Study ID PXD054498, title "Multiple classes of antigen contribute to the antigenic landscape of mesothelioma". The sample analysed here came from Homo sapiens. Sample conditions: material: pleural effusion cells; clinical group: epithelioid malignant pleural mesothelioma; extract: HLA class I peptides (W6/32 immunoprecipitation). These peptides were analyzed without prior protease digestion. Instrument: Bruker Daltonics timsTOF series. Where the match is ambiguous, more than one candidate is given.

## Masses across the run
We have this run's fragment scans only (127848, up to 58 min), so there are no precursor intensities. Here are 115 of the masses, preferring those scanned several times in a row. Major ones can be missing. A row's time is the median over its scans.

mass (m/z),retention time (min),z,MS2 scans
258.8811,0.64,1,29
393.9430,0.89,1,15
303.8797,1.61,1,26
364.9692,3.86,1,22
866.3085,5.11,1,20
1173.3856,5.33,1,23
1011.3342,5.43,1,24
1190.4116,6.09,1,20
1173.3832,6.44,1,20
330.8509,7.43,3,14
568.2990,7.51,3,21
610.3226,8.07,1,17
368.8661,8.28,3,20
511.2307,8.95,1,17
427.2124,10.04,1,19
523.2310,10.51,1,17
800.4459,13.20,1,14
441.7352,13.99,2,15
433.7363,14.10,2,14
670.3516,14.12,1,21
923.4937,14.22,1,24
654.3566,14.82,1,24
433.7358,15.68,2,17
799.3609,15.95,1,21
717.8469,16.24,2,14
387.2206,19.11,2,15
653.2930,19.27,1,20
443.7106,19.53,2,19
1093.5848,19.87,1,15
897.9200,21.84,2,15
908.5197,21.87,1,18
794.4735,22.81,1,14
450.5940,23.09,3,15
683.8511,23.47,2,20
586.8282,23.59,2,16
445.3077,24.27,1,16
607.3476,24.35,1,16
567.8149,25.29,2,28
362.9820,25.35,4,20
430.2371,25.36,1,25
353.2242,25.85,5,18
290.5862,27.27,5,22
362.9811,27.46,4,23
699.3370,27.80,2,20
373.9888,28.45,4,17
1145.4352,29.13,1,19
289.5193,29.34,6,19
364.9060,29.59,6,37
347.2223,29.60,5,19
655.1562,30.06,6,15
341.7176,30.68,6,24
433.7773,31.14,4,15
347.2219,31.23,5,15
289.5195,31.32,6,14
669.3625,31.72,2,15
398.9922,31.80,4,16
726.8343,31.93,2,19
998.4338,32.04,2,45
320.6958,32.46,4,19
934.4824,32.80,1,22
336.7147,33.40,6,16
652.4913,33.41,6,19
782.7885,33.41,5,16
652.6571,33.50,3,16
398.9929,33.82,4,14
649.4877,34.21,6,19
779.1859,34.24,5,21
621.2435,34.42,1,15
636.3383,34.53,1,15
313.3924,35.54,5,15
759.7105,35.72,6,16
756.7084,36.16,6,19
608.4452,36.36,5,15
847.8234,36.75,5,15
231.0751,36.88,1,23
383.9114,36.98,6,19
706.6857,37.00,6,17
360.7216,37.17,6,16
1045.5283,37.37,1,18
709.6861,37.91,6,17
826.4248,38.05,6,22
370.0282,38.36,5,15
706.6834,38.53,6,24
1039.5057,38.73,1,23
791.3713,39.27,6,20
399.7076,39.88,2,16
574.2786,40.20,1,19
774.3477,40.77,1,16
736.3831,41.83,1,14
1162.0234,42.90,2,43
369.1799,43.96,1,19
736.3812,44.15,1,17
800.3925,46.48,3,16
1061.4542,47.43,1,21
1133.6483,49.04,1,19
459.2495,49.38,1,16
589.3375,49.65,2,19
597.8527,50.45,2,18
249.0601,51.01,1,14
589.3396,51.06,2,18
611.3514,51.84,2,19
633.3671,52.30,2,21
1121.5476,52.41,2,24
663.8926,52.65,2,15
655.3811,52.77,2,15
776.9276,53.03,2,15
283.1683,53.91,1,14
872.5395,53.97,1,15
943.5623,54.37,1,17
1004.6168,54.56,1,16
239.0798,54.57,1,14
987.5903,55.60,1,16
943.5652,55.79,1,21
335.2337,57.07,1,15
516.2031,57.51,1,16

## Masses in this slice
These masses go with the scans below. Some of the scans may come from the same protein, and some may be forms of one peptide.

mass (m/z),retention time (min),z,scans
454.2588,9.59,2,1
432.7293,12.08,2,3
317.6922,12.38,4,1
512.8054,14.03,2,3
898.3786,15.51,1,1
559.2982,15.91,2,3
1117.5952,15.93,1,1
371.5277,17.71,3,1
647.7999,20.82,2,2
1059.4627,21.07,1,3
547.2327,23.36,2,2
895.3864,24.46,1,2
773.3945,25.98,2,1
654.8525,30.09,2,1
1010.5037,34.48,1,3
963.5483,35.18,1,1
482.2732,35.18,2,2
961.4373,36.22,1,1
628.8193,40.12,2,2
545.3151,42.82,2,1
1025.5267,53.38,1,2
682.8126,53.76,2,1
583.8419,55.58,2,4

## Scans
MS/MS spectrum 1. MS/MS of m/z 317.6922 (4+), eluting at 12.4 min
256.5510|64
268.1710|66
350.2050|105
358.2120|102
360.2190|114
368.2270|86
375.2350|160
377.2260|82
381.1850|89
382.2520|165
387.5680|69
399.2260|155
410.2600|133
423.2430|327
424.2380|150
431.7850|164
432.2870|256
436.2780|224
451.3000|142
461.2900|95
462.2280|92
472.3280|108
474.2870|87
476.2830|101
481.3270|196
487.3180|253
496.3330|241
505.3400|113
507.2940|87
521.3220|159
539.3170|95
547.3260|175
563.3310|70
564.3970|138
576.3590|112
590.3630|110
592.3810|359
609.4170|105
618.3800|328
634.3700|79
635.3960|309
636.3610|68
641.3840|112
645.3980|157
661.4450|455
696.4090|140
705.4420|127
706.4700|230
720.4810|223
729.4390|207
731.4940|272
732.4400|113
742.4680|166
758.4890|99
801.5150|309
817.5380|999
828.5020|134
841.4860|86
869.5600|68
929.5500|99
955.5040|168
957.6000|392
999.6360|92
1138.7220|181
Peak annotations: -
Leading candidate: no peptide assigned

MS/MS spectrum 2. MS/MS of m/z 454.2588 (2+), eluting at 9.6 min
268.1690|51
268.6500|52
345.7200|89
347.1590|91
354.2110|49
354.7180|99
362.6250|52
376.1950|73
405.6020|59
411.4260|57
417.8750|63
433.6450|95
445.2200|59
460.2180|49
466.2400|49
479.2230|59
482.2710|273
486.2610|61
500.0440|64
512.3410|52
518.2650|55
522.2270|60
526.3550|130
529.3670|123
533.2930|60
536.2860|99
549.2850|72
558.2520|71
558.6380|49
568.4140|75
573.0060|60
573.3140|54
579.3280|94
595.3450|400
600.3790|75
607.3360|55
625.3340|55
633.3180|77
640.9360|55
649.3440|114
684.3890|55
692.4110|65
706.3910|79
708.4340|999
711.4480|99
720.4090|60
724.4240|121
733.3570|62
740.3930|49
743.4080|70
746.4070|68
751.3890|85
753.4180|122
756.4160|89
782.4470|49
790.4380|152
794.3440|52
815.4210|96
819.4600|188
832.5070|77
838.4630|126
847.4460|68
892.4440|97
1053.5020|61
Peak annotations: -
Leading candidate: unassigned

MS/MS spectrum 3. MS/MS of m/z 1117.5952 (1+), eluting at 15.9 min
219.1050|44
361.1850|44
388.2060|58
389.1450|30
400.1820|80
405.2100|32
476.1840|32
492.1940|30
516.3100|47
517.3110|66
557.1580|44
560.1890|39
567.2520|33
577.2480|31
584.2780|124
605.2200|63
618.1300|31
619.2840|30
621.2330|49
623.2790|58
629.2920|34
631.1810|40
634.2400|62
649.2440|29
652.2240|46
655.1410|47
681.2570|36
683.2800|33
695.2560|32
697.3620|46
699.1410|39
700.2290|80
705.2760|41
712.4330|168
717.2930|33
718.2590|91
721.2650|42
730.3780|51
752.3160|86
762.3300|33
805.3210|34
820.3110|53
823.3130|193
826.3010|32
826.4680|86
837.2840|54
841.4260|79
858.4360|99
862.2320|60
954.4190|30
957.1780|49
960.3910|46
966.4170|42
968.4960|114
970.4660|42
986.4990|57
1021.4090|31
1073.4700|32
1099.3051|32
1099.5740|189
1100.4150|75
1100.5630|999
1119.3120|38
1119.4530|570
Peak annotations: 388.2060 y3, 516.3100 y4, 712.4330 y6, 826.4680 y7, 730.3780 b6, 858.4360 b7, 986.4990 b8, 584.2780 b5-H2O, 841.4260 b7-NH3, 968.4960 b8-H2O, 1099.5740 prec-H2O, 1100.5630 prec-NH3
Leading candidate: QYNPVKQQL (confidence 99%)

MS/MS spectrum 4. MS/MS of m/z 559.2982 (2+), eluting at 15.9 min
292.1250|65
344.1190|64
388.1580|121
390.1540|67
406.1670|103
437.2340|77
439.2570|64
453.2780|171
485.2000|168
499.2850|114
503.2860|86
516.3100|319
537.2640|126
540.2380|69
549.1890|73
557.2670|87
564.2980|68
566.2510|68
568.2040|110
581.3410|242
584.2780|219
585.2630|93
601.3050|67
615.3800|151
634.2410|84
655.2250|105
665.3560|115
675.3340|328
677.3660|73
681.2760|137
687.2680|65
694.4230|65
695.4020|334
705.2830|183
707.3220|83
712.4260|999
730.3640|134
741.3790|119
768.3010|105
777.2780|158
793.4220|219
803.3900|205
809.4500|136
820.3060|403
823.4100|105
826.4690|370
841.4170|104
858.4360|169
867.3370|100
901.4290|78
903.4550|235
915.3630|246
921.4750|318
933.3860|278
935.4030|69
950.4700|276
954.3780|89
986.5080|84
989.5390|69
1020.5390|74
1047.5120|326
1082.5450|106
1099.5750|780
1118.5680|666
The same neutral mass as scan 3, at another charge and at about the same time. Shared peaks include scan 3's b6, b7, b8, y4, y6 and y7.
Peak annotations: 516.3100 y4, 615.3800 y5, 712.4260 y6, 826.4690 y7, 989.5390 y8, 292.1250 b2, 406.1670 b3, 730.3640 b6, 858.4360 b7, 986.5080 b8, 499.2850 y4-NH3, 695.4020 y6-NH3, 809.4500 y7-NH3, 388.1580 b3-H2O, 485.2000 b4-H2O, 584.2780 b5-H2O, 585.2630 b5-NH3, 841.4170 b7-NH3, 439.2570 internal-NPVK, 453.2780 internal-PVKQ, 581.3410 internal-PVKQQ
Leading candidate: QYNPVKQQL (confidence 99%)
Looks chimeric with: GEIDAHEDSF, 2+, precursor 560.23. Ions: 634.2410 y5, 705.2830 y6, 820.3060 y7, 867.3370 b8, 933.3860 y8, 954.3780 b9

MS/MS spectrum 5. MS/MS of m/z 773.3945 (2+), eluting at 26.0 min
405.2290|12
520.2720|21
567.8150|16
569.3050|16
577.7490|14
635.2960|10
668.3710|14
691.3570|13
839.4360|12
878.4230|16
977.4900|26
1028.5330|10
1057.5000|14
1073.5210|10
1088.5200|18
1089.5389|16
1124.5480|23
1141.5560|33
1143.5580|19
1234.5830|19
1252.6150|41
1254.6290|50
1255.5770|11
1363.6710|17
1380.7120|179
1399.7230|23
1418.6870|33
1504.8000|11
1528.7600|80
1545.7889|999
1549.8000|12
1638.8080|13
Peak annotations: 569.3050 y4, 668.3710 y5, 1141.5560 y9, 1254.6290 y10, 520.2720 b4, 635.2960 b5, 878.4230 b7, 977.4900 b8, 1124.5480 b9, 1252.6150 b10, 1380.7120 b11, 1234.5830 b10-H2O, 1363.6710 b11-NH3, 1545.7889 prec
Leading candidate: KYIDDKDVFQKF (confidence 99%)

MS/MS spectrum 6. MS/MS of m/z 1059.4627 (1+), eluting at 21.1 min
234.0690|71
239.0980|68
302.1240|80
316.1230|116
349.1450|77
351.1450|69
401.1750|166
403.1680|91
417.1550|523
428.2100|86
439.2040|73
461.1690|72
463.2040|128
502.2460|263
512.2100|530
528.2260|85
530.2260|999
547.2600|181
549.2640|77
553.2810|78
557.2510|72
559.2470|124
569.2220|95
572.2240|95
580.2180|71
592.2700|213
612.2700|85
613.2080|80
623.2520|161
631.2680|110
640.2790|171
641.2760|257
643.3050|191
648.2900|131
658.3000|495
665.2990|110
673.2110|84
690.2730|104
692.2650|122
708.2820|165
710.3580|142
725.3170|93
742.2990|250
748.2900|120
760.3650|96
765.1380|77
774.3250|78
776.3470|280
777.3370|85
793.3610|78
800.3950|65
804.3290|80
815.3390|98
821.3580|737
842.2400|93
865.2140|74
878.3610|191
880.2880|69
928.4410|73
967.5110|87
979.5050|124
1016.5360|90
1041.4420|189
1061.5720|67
Peak annotations: 239.0980 y2, 643.3050 y5, 302.1240 b3, 417.1550 b4, 530.2260 b5, 658.3000 b6, 821.3580 b7, 878.3610 b8, 512.2100 b5-H2O, 640.2790 b6-H2O, 641.2760 b6-NH3, 804.3290 b7-NH3, 502.2460 a5, 793.3610 a7, 1041.4420 prec-H2O, 349.1450 internal-QYG, 428.2100 internal-ADLQ
Leading candidate: TEADLQYGY (confidence 99%)

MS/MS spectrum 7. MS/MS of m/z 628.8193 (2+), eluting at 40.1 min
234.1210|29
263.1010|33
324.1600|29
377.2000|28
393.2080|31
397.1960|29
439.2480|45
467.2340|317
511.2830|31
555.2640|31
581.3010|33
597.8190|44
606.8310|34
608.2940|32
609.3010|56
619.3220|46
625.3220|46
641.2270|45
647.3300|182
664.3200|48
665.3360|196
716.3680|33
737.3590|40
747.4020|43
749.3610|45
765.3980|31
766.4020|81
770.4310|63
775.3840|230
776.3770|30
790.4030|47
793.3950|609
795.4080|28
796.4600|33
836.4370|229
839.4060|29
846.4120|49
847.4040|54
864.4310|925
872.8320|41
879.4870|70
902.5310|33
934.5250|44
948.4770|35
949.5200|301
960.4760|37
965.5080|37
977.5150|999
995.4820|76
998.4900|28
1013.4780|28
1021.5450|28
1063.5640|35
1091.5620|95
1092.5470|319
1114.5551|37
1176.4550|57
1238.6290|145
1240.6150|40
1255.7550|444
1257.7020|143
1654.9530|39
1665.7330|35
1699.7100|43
Peak annotations: 393.2080 y3, 790.4030 y7, 467.2340 b3, 665.3360 b5, 793.3950 b6, 397.1960 b6 2+, 864.4310 b7, 977.5150 b8, 1091.5620 b9, 263.1010 y2-NH3, 647.3300 b5-H2O, 775.3840 b6-H2O, 846.4120 b7-H2O, 847.4040 b7-NH3, 439.2480 a3, 765.3980 a6, 836.4370 a7, 949.5200 a8, 1063.5640 a9, 511.2830 internal-PTQAL, 625.3220 internal-PTQALN, 776.3770 b6-H2O isotope
Leading candidate: RYFPTQALNF (confidence 99%)

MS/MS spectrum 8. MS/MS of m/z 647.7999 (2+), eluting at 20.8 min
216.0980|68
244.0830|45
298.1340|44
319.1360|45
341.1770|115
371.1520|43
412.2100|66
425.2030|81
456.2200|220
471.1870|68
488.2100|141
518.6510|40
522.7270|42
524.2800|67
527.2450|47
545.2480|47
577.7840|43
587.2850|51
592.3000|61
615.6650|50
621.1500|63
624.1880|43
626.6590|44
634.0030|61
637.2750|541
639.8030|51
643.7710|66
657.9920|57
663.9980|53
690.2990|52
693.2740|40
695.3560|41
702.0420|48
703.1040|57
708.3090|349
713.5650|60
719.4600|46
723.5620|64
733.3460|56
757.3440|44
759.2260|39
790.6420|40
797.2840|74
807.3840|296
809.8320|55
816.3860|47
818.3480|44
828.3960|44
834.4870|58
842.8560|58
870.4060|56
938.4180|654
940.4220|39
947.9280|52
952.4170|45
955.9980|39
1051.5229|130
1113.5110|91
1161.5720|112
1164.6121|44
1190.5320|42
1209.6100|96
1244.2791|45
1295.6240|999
Peak annotations: 425.2030 y3, 637.2750 y5, 319.1360 y5 2+, 708.3090 y6, 807.3840 y7, 938.4180 y8, 1051.5229 y9, 244.0830 b2, 488.2100 b4, 587.2850 b5, 870.4060 b8, 1113.5110 b10, 690.2990 y6-H2O, 471.1870 b4-NH3, 216.0980 a2, 341.1770 internal-PDK, 412.2100 internal-APDK
Leading candidate: NEIMVAPDKDY (confidence 99%)

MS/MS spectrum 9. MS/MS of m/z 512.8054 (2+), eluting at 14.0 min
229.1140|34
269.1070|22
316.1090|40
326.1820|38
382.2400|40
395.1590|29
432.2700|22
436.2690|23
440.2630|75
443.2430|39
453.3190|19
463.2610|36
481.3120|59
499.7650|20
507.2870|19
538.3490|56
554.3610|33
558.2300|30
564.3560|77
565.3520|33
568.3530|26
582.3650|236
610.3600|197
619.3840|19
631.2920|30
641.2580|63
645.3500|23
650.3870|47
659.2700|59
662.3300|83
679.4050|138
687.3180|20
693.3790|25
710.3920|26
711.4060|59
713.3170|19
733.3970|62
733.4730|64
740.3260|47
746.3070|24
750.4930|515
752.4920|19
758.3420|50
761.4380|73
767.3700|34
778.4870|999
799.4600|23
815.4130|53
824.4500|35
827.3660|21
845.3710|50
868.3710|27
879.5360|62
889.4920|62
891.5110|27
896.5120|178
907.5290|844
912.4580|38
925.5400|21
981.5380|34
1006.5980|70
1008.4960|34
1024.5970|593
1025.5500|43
Peak annotations: 443.2430 y4, 799.4600 y7, 896.5120 y8, 481.3120 b4, 582.3650 b5, 679.4050 b6, 778.4870 b7, 907.5290 b8, 229.1140 y2-H2O, 564.3560 b5-H2O, 453.3190 a4, 750.4930 a7, 879.5360 a8, 1024.5970 prec, 650.3870 internal-PRVTPV, 565.3520 b5-H2O isotope
Leading candidate: KPRVTPVEV (confidence 98%)
Looks chimeric with: AEGHYTVSY, 2+, precursor 513.72. Ions: 269.1070 y2, 395.1590 b4, 558.2300 b5, 659.2700 b6, 758.3420 b7, 845.3710 b8

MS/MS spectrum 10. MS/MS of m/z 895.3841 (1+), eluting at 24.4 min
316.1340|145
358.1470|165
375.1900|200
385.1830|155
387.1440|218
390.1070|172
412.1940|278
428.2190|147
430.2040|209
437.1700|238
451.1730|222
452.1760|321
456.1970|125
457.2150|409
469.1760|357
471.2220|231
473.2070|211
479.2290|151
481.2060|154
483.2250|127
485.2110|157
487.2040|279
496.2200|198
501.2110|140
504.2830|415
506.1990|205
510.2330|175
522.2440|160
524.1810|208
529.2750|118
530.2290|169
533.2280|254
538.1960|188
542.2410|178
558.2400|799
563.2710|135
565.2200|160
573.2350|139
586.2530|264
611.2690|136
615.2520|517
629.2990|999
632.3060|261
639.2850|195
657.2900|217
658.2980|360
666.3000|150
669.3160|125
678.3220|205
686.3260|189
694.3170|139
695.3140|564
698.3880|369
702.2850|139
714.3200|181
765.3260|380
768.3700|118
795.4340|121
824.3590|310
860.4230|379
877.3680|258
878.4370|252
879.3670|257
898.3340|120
Peak annotations: 695.3140 y7, 824.3590 y8, 501.2110 b5, 558.2400 b6, 657.2900 b7, 714.3200 b8, 639.2850 b7-H2O, 473.2070 a5, 530.2290 a6, 629.2990 a7, 686.3260 a8
Leading candidate: AEWGGGVGY (confidence 99%)

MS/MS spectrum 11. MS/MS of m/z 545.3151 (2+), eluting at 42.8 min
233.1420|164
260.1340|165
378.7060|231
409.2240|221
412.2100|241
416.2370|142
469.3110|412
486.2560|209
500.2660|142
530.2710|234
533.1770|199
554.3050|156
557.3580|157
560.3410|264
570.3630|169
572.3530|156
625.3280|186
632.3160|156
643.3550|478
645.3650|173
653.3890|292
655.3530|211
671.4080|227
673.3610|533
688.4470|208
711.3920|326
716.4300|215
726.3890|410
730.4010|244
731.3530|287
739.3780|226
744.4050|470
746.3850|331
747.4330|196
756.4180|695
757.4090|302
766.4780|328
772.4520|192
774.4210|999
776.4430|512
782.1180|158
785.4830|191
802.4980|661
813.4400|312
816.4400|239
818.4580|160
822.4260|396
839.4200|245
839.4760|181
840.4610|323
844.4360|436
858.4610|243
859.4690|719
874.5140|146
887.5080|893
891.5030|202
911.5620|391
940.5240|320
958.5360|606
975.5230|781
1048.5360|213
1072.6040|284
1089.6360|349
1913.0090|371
Peak annotations: 233.1420 y2, 560.3410 y5, 688.4470 y6, 802.4980 y7, 530.2710 b4, 643.3550 b5, 756.4180 b6, 958.5360 b8, 671.4080 y6-NH3, 785.4830 y7-NH3, 625.3280 b5-H2O, 839.4760 b7-H2O, 840.4610 b7-NH3, 940.5240 b8-H2O, 260.1340 a2, 1089.6360 prec, 469.3110 internal-NKLL, 757.4090 b6 isotope
Leading candidate: TWNKLLTTI (confidence 99%)

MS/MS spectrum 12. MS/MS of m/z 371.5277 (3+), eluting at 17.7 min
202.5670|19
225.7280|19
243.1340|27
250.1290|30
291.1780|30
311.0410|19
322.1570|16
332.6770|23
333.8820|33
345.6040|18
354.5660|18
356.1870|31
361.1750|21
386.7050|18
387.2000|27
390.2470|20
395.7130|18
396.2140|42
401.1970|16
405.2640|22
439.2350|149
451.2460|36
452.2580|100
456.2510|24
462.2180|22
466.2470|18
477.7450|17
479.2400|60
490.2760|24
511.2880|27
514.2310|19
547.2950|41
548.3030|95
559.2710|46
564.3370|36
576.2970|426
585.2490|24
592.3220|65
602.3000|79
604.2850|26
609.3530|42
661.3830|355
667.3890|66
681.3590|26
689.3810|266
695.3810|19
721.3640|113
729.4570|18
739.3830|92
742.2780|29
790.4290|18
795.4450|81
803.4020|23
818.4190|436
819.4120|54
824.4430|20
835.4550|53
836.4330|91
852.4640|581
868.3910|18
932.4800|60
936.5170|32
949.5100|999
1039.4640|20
Peak annotations: 511.2880 y4, 667.3890 y5, 795.4450 y6, 949.5100 y8, 602.3000 b5, 739.3830 b6, 852.4640 b7, 243.1340 y2-H2O, 835.4550 y7-NH3, 932.4800 y8-NH3, 466.2470 y8-H2O 2+, 721.3640 b6-H2O, 361.1750 b6-H2O 2+, 824.4430 a7, 439.2350 internal-PGQR, 479.2400 internal-GQRH, 576.2970 internal-PGQRH, 689.3810 internal-PGQRHL
Leading candidate: YPGQRHLEL (confidence 98%)

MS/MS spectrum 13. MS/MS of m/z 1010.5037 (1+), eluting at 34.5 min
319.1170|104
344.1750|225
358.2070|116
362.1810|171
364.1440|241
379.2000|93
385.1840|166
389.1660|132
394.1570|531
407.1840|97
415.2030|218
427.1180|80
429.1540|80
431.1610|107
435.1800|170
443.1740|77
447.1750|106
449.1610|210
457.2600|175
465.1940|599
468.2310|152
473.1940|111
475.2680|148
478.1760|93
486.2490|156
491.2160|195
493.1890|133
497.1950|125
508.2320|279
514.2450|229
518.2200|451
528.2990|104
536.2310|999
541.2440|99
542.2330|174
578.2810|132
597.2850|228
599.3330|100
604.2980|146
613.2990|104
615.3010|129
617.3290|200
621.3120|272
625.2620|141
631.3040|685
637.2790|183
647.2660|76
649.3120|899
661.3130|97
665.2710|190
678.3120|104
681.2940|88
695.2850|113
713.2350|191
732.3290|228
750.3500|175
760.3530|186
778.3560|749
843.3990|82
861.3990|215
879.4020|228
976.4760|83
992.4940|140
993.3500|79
Peak annotations: 475.2680 y4, 394.1570 b3, 465.1940 b4, 536.2310 b5, 649.3120 b6, 778.3560 b7, 879.4020 b8, 344.1750 y3-H2O, 457.2600 y4-H2O, 528.2990 y5-H2O, 599.3330 y6-H2O, 518.2200 b5-H2O, 631.3040 b6-H2O, 760.3530 b7-H2O, 861.3990 b8-H2O, 508.2320 a5, 621.3120 a6, 750.3500 a7, 992.4940 prec-H2O, 364.1440 internal-YEA, 435.1800 internal-YEAA
Leading candidate: TYEAALETI (confidence 99%)

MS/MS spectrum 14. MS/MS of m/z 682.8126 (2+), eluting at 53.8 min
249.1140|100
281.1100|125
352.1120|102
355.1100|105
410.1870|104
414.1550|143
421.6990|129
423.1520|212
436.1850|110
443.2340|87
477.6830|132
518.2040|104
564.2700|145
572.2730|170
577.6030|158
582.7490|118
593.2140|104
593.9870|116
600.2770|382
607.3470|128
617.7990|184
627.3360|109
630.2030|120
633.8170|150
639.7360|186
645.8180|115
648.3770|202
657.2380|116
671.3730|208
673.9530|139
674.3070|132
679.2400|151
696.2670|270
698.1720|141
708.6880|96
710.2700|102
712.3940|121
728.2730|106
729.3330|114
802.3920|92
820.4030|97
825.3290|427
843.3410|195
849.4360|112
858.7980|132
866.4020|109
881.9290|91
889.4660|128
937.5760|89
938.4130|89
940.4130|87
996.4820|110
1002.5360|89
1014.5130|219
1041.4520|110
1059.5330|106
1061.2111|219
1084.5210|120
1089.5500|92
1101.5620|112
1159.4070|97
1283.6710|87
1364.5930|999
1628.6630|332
Peak annotations: 281.1100 y2, 352.1120 b3, 423.1520 b4, 696.2670 b6, 843.3410 b7, 1084.5210 b9, 600.2770 b10 2+, 996.4820 y8-NH3, 825.3290 b7-H2O, 938.4130 b8-H2O, 674.3070 prec-NH3 2+
Leading candidate: [+42.0106]-GDHAWSFLKDF (confidence 85%); something else (confidence 15%)

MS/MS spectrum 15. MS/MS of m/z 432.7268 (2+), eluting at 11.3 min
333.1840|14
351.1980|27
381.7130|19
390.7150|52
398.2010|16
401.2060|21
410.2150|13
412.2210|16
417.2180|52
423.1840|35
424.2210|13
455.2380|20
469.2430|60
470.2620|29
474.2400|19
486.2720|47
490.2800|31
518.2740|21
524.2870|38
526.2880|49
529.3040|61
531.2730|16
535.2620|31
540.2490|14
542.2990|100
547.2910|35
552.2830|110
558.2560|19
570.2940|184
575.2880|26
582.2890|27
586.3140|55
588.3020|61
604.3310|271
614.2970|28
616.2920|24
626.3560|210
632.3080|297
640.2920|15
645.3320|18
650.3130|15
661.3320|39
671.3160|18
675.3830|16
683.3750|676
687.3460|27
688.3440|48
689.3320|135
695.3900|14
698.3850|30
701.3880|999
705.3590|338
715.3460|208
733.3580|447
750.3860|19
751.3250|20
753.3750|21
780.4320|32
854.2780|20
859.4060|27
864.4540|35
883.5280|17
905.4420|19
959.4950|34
Peak annotations: 604.3310 y6, 701.3880 y7, 351.1980 y7 2+, 417.2180 b3, 518.2740 b4, 575.2880 b5, 632.3080 b6, 733.3580 b7, 683.3750 y7-H2O, 558.2560 b5-NH3, 614.2970 b6-H2O, 715.3460 b7-H2O, 490.2800 a4, 547.2910 a5, 705.3590 a7, 424.2210 prec-NH3 2+, 864.4540 prec, 412.2210 internal-PRTG, 469.2430 internal-PRTGG, 570.2940 internal-PRTGGT
Leading candidate: YPRTGGTL (confidence 99%)

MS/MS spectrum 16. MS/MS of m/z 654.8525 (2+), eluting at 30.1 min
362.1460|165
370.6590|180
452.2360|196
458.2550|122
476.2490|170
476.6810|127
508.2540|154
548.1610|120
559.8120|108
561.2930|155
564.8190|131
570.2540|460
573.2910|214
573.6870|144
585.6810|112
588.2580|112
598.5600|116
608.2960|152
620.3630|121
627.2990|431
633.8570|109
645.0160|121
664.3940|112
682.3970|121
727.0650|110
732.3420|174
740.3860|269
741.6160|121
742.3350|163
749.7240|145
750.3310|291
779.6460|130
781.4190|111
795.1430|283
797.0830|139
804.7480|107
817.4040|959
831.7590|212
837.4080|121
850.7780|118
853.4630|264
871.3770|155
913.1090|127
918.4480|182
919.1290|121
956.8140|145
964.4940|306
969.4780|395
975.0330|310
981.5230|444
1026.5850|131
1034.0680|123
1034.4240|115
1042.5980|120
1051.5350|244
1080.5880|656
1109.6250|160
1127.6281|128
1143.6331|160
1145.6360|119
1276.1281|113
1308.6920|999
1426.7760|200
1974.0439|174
Peak annotations: 627.2990 y5, 740.3860 y6, 853.4630 y7, 981.5230 y8, 1080.5880 y9, 1026.5850 b9, 1127.6281 b10, 964.4940 y8-NH3, 664.3940 b6-H2O, 1109.6250 b10-H2O, 1308.6920 prec, 458.2550 internal-LESK
Leading candidate: VEVQLLESKTY (confidence 99%)

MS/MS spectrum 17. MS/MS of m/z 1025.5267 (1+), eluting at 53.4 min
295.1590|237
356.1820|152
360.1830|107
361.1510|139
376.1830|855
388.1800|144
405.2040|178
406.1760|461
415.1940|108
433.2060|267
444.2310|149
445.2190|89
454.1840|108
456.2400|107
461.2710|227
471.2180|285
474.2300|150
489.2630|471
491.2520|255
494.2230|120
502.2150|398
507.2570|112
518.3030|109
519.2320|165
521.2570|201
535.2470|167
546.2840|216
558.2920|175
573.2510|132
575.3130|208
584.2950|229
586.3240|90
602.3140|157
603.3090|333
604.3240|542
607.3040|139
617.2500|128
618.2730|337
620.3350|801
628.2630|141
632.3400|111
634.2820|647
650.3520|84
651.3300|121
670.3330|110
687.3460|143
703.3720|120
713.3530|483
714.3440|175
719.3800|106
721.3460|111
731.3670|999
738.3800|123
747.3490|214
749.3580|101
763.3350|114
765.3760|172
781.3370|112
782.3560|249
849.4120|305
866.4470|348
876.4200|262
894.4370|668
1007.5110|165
Peak annotations: 295.1590 y2, 650.3520 y6, 765.3760 y7, 376.1830 b3, 489.2630 b4, 546.2840 b5, 603.3090 b6, 731.3670 b7, 894.4370 b8, 405.2040 y3-H2O, 747.3490 y7-H2O, 713.3530 b7-H2O, 714.3440 b7-NH3, 876.4200 b8-H2O, 461.2710 a4, 575.3130 a6, 703.3720 a7, 1007.5110 prec-H2O, 433.2060 internal-FDLG
Leading candidate: LFDLGGQYL (confidence 98%)

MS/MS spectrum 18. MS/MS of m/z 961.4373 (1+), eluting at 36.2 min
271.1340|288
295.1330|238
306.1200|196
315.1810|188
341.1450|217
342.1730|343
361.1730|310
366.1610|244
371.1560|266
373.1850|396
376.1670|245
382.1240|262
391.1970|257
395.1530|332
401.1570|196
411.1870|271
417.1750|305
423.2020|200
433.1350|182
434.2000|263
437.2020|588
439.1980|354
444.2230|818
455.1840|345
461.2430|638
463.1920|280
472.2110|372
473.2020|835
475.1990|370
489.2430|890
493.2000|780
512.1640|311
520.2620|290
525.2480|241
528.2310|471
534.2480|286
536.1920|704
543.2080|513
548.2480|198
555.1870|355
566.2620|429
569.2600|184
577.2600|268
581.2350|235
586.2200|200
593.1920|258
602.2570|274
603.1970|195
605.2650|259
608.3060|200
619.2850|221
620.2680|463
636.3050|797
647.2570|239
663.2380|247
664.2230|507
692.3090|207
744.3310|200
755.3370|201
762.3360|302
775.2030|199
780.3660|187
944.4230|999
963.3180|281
Peak annotations: 473.2020 y4, 620.2680 y5, 762.3360 y7, 271.1340 b3, 342.1730 b4, 489.2430 b5, 636.3050 b6, 780.3660 b8, 455.1840 y4-H2O, 602.2570 y5-H2O, 744.3310 y7-H2O, 472.2110 b5-NH3, 619.2850 b6-NH3, 461.2430 a5, 608.3060 a6, 944.4230 prec-NH3, 423.2020 internal-AFFG, 439.1980 internal-FFGS
Leading candidate: AQAAFFGSY (confidence 95%)

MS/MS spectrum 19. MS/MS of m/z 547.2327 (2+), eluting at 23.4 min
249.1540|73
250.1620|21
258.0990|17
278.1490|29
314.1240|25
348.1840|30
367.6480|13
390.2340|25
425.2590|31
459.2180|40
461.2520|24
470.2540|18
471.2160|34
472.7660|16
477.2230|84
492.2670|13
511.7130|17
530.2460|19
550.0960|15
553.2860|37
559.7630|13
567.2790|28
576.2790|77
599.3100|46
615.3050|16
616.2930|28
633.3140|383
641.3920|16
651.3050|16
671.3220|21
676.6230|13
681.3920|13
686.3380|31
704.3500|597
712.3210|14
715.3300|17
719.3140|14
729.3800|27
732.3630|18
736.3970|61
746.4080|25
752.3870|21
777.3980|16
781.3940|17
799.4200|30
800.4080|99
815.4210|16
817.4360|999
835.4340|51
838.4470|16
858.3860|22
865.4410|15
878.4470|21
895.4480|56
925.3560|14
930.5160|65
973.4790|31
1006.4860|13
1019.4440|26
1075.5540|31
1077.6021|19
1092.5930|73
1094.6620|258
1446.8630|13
Peak annotations: -
Leading candidate: no reliable match

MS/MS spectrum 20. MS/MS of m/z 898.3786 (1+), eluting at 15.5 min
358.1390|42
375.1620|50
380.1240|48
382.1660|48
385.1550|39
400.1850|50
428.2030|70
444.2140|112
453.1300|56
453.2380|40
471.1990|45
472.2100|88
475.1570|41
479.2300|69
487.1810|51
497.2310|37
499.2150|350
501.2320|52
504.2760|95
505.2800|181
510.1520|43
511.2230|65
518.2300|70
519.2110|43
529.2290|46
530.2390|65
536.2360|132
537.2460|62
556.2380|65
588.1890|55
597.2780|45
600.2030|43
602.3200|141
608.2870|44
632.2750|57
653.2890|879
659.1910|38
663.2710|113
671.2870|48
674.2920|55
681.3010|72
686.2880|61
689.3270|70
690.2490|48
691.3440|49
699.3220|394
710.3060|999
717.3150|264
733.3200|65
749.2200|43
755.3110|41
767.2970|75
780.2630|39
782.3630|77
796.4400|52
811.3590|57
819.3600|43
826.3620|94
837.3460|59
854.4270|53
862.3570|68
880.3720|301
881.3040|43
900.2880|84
Peak annotations: 499.2150 y4, 556.2380 y5, 653.2890 y6, 710.3060 y7, 811.3590 y8, 400.1850 b5, 497.2310 b6, 717.3150 b8, 382.1660 b5-H2O, 479.2300 b6-H2O, 536.2360 b7-H2O, 689.3270 a8, 880.3720 prec-H2O, 375.1620 internal-GPGY, 472.2100 internal-PGPGY, 537.2460 b7-H2O isotope
Leading candidate: STGPGPGYY (confidence 90%)

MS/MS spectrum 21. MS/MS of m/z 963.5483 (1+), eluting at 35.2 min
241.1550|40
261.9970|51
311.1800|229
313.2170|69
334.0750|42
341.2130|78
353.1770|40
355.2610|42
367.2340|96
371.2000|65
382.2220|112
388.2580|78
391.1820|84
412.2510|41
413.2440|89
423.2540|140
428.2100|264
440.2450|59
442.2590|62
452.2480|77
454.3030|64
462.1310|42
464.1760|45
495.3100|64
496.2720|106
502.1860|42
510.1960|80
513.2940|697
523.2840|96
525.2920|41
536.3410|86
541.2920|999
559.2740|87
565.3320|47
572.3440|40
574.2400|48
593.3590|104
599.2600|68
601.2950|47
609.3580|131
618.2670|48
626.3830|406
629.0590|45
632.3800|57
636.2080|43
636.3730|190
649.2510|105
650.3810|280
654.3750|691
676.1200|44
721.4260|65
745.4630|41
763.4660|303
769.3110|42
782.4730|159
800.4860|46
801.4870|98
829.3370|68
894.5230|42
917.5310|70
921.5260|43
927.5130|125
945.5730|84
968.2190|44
Peak annotations: 423.2540 y3, 536.3410 y4, 593.3590 y5, 650.3810 y6, 763.4660 y7, 428.2100 b5, 541.2920 b6, 654.3750 b7, 782.4730 b8, 353.1770 b4-H2O, 523.2840 b6-H2O, 636.3730 b7-H2O, 513.2940 a6, 626.3830 a7, 341.2130 internal-LGGL, 355.2610 internal-LLK
Leading candidate: AELGGLLKY (confidence 95%)

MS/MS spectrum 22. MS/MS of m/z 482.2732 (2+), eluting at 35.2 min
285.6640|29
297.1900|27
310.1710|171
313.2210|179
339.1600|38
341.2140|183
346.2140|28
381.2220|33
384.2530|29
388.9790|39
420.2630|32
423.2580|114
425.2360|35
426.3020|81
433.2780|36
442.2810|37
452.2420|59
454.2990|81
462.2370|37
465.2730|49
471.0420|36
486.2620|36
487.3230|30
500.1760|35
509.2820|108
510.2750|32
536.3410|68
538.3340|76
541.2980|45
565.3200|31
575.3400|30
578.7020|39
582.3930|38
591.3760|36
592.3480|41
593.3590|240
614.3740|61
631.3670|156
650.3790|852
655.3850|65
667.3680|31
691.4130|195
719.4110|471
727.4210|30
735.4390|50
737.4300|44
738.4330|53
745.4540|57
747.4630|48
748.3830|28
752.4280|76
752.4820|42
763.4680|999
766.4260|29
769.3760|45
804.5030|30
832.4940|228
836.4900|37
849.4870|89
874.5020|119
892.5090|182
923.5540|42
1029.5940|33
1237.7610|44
Same neutral mass as scan 21, at another charge and at about the same time. Shared peaks include that scan's b6, y3, y4, y5, y6 and y7.
Peak annotations: 310.1710 y2, 423.2580 y3, 536.3410 y4, 593.3590 y5, 297.1900 y5 2+, 650.3790 y6, 763.4680 y7, 892.5090 y8, 541.2980 b6, 874.5020 y8-H2O, 341.2140 internal-LGGL
Leading candidate: AELGGLLKY (confidence 98%)

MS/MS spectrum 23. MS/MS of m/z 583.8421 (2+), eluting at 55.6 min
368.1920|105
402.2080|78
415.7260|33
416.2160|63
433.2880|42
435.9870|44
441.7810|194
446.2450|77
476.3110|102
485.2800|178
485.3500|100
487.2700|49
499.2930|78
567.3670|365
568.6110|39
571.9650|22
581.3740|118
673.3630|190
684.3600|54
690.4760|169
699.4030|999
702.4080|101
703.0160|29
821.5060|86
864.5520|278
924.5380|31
Peak annotations: -
Leading candidate: unknown

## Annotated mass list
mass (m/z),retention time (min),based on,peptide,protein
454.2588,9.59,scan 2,no label,-
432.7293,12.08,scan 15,YPRTGGTL,DENND1A
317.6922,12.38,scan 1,no label,-
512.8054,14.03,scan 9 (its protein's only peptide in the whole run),KPRVTPVEV,PAF1 (rests on one peptide)
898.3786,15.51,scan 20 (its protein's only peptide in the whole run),STGPGPGYY,STPG1 (rests on one peptide)
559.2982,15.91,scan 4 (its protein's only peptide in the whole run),QYNPVKQQL,COASY (rests on one peptide)
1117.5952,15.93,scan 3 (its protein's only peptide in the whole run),QYNPVKQQL,COASY (rests on one peptide)
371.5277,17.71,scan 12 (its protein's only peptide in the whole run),YPGQRHLEL,MAN2B1 (rests on one peptide)
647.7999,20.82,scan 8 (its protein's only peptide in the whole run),NEIMVAPDKDY,DYNLRB1 (rests on one peptide)
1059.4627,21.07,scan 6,TEADLQYGY,CUL2
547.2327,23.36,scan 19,no label,-
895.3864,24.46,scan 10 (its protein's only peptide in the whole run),AEWGGGVGY,LMLN (rests on one peptide)
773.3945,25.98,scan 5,KYIDDKDVFQKF,CUL2
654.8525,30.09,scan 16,VEVQLLESKTY,PSMD11
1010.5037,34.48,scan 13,TYEAALETI,PSMD11
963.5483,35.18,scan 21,AELGGLLKY,PSMD11
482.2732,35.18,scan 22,AELGGLLKY,PSMD11
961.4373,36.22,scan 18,AQAAFFGSY,DENND1A
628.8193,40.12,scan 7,RYFPTQALNF,SLC25A4 (or a close relative)
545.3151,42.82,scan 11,TWNKLLTTI,CUL2
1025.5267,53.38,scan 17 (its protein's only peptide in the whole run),LFDLGGQYL,PUF60 (rests on one peptide)
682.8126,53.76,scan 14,[+42.0106]-GDHAWSFLKDF,SLC25A4
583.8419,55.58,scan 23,no label,-

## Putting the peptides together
- Scans 5, 6 and 11: 3 peptides of Cullin-2 (CUL2, Q13617). These scans cover residues 13-21, 119-127 and 423-434 of its 745 residues.
- Scans 7 and 14: 2 peptides of ADP/ATP translocase 1 (SLC25A4, P12235). These scans cover residues 2-12 and 80-89 of its 298 residues. 1 of the peptides could also come from a close relative.
- Scans 13, 16, 21 and 22: 3 peptides of 26S proteasome non-ATPase regulatory subunit 11 (PSMD11, O00231). These scans cover residues 64-72, 167-177 and 396-404 of its 422 residues.
- Scans 15 and 18: 2 peptides of DENN domain-containing protein 1A (DENND1A, Q8TEH3). These scans cover residues 21-28 and 315-323 of its 1009 residues.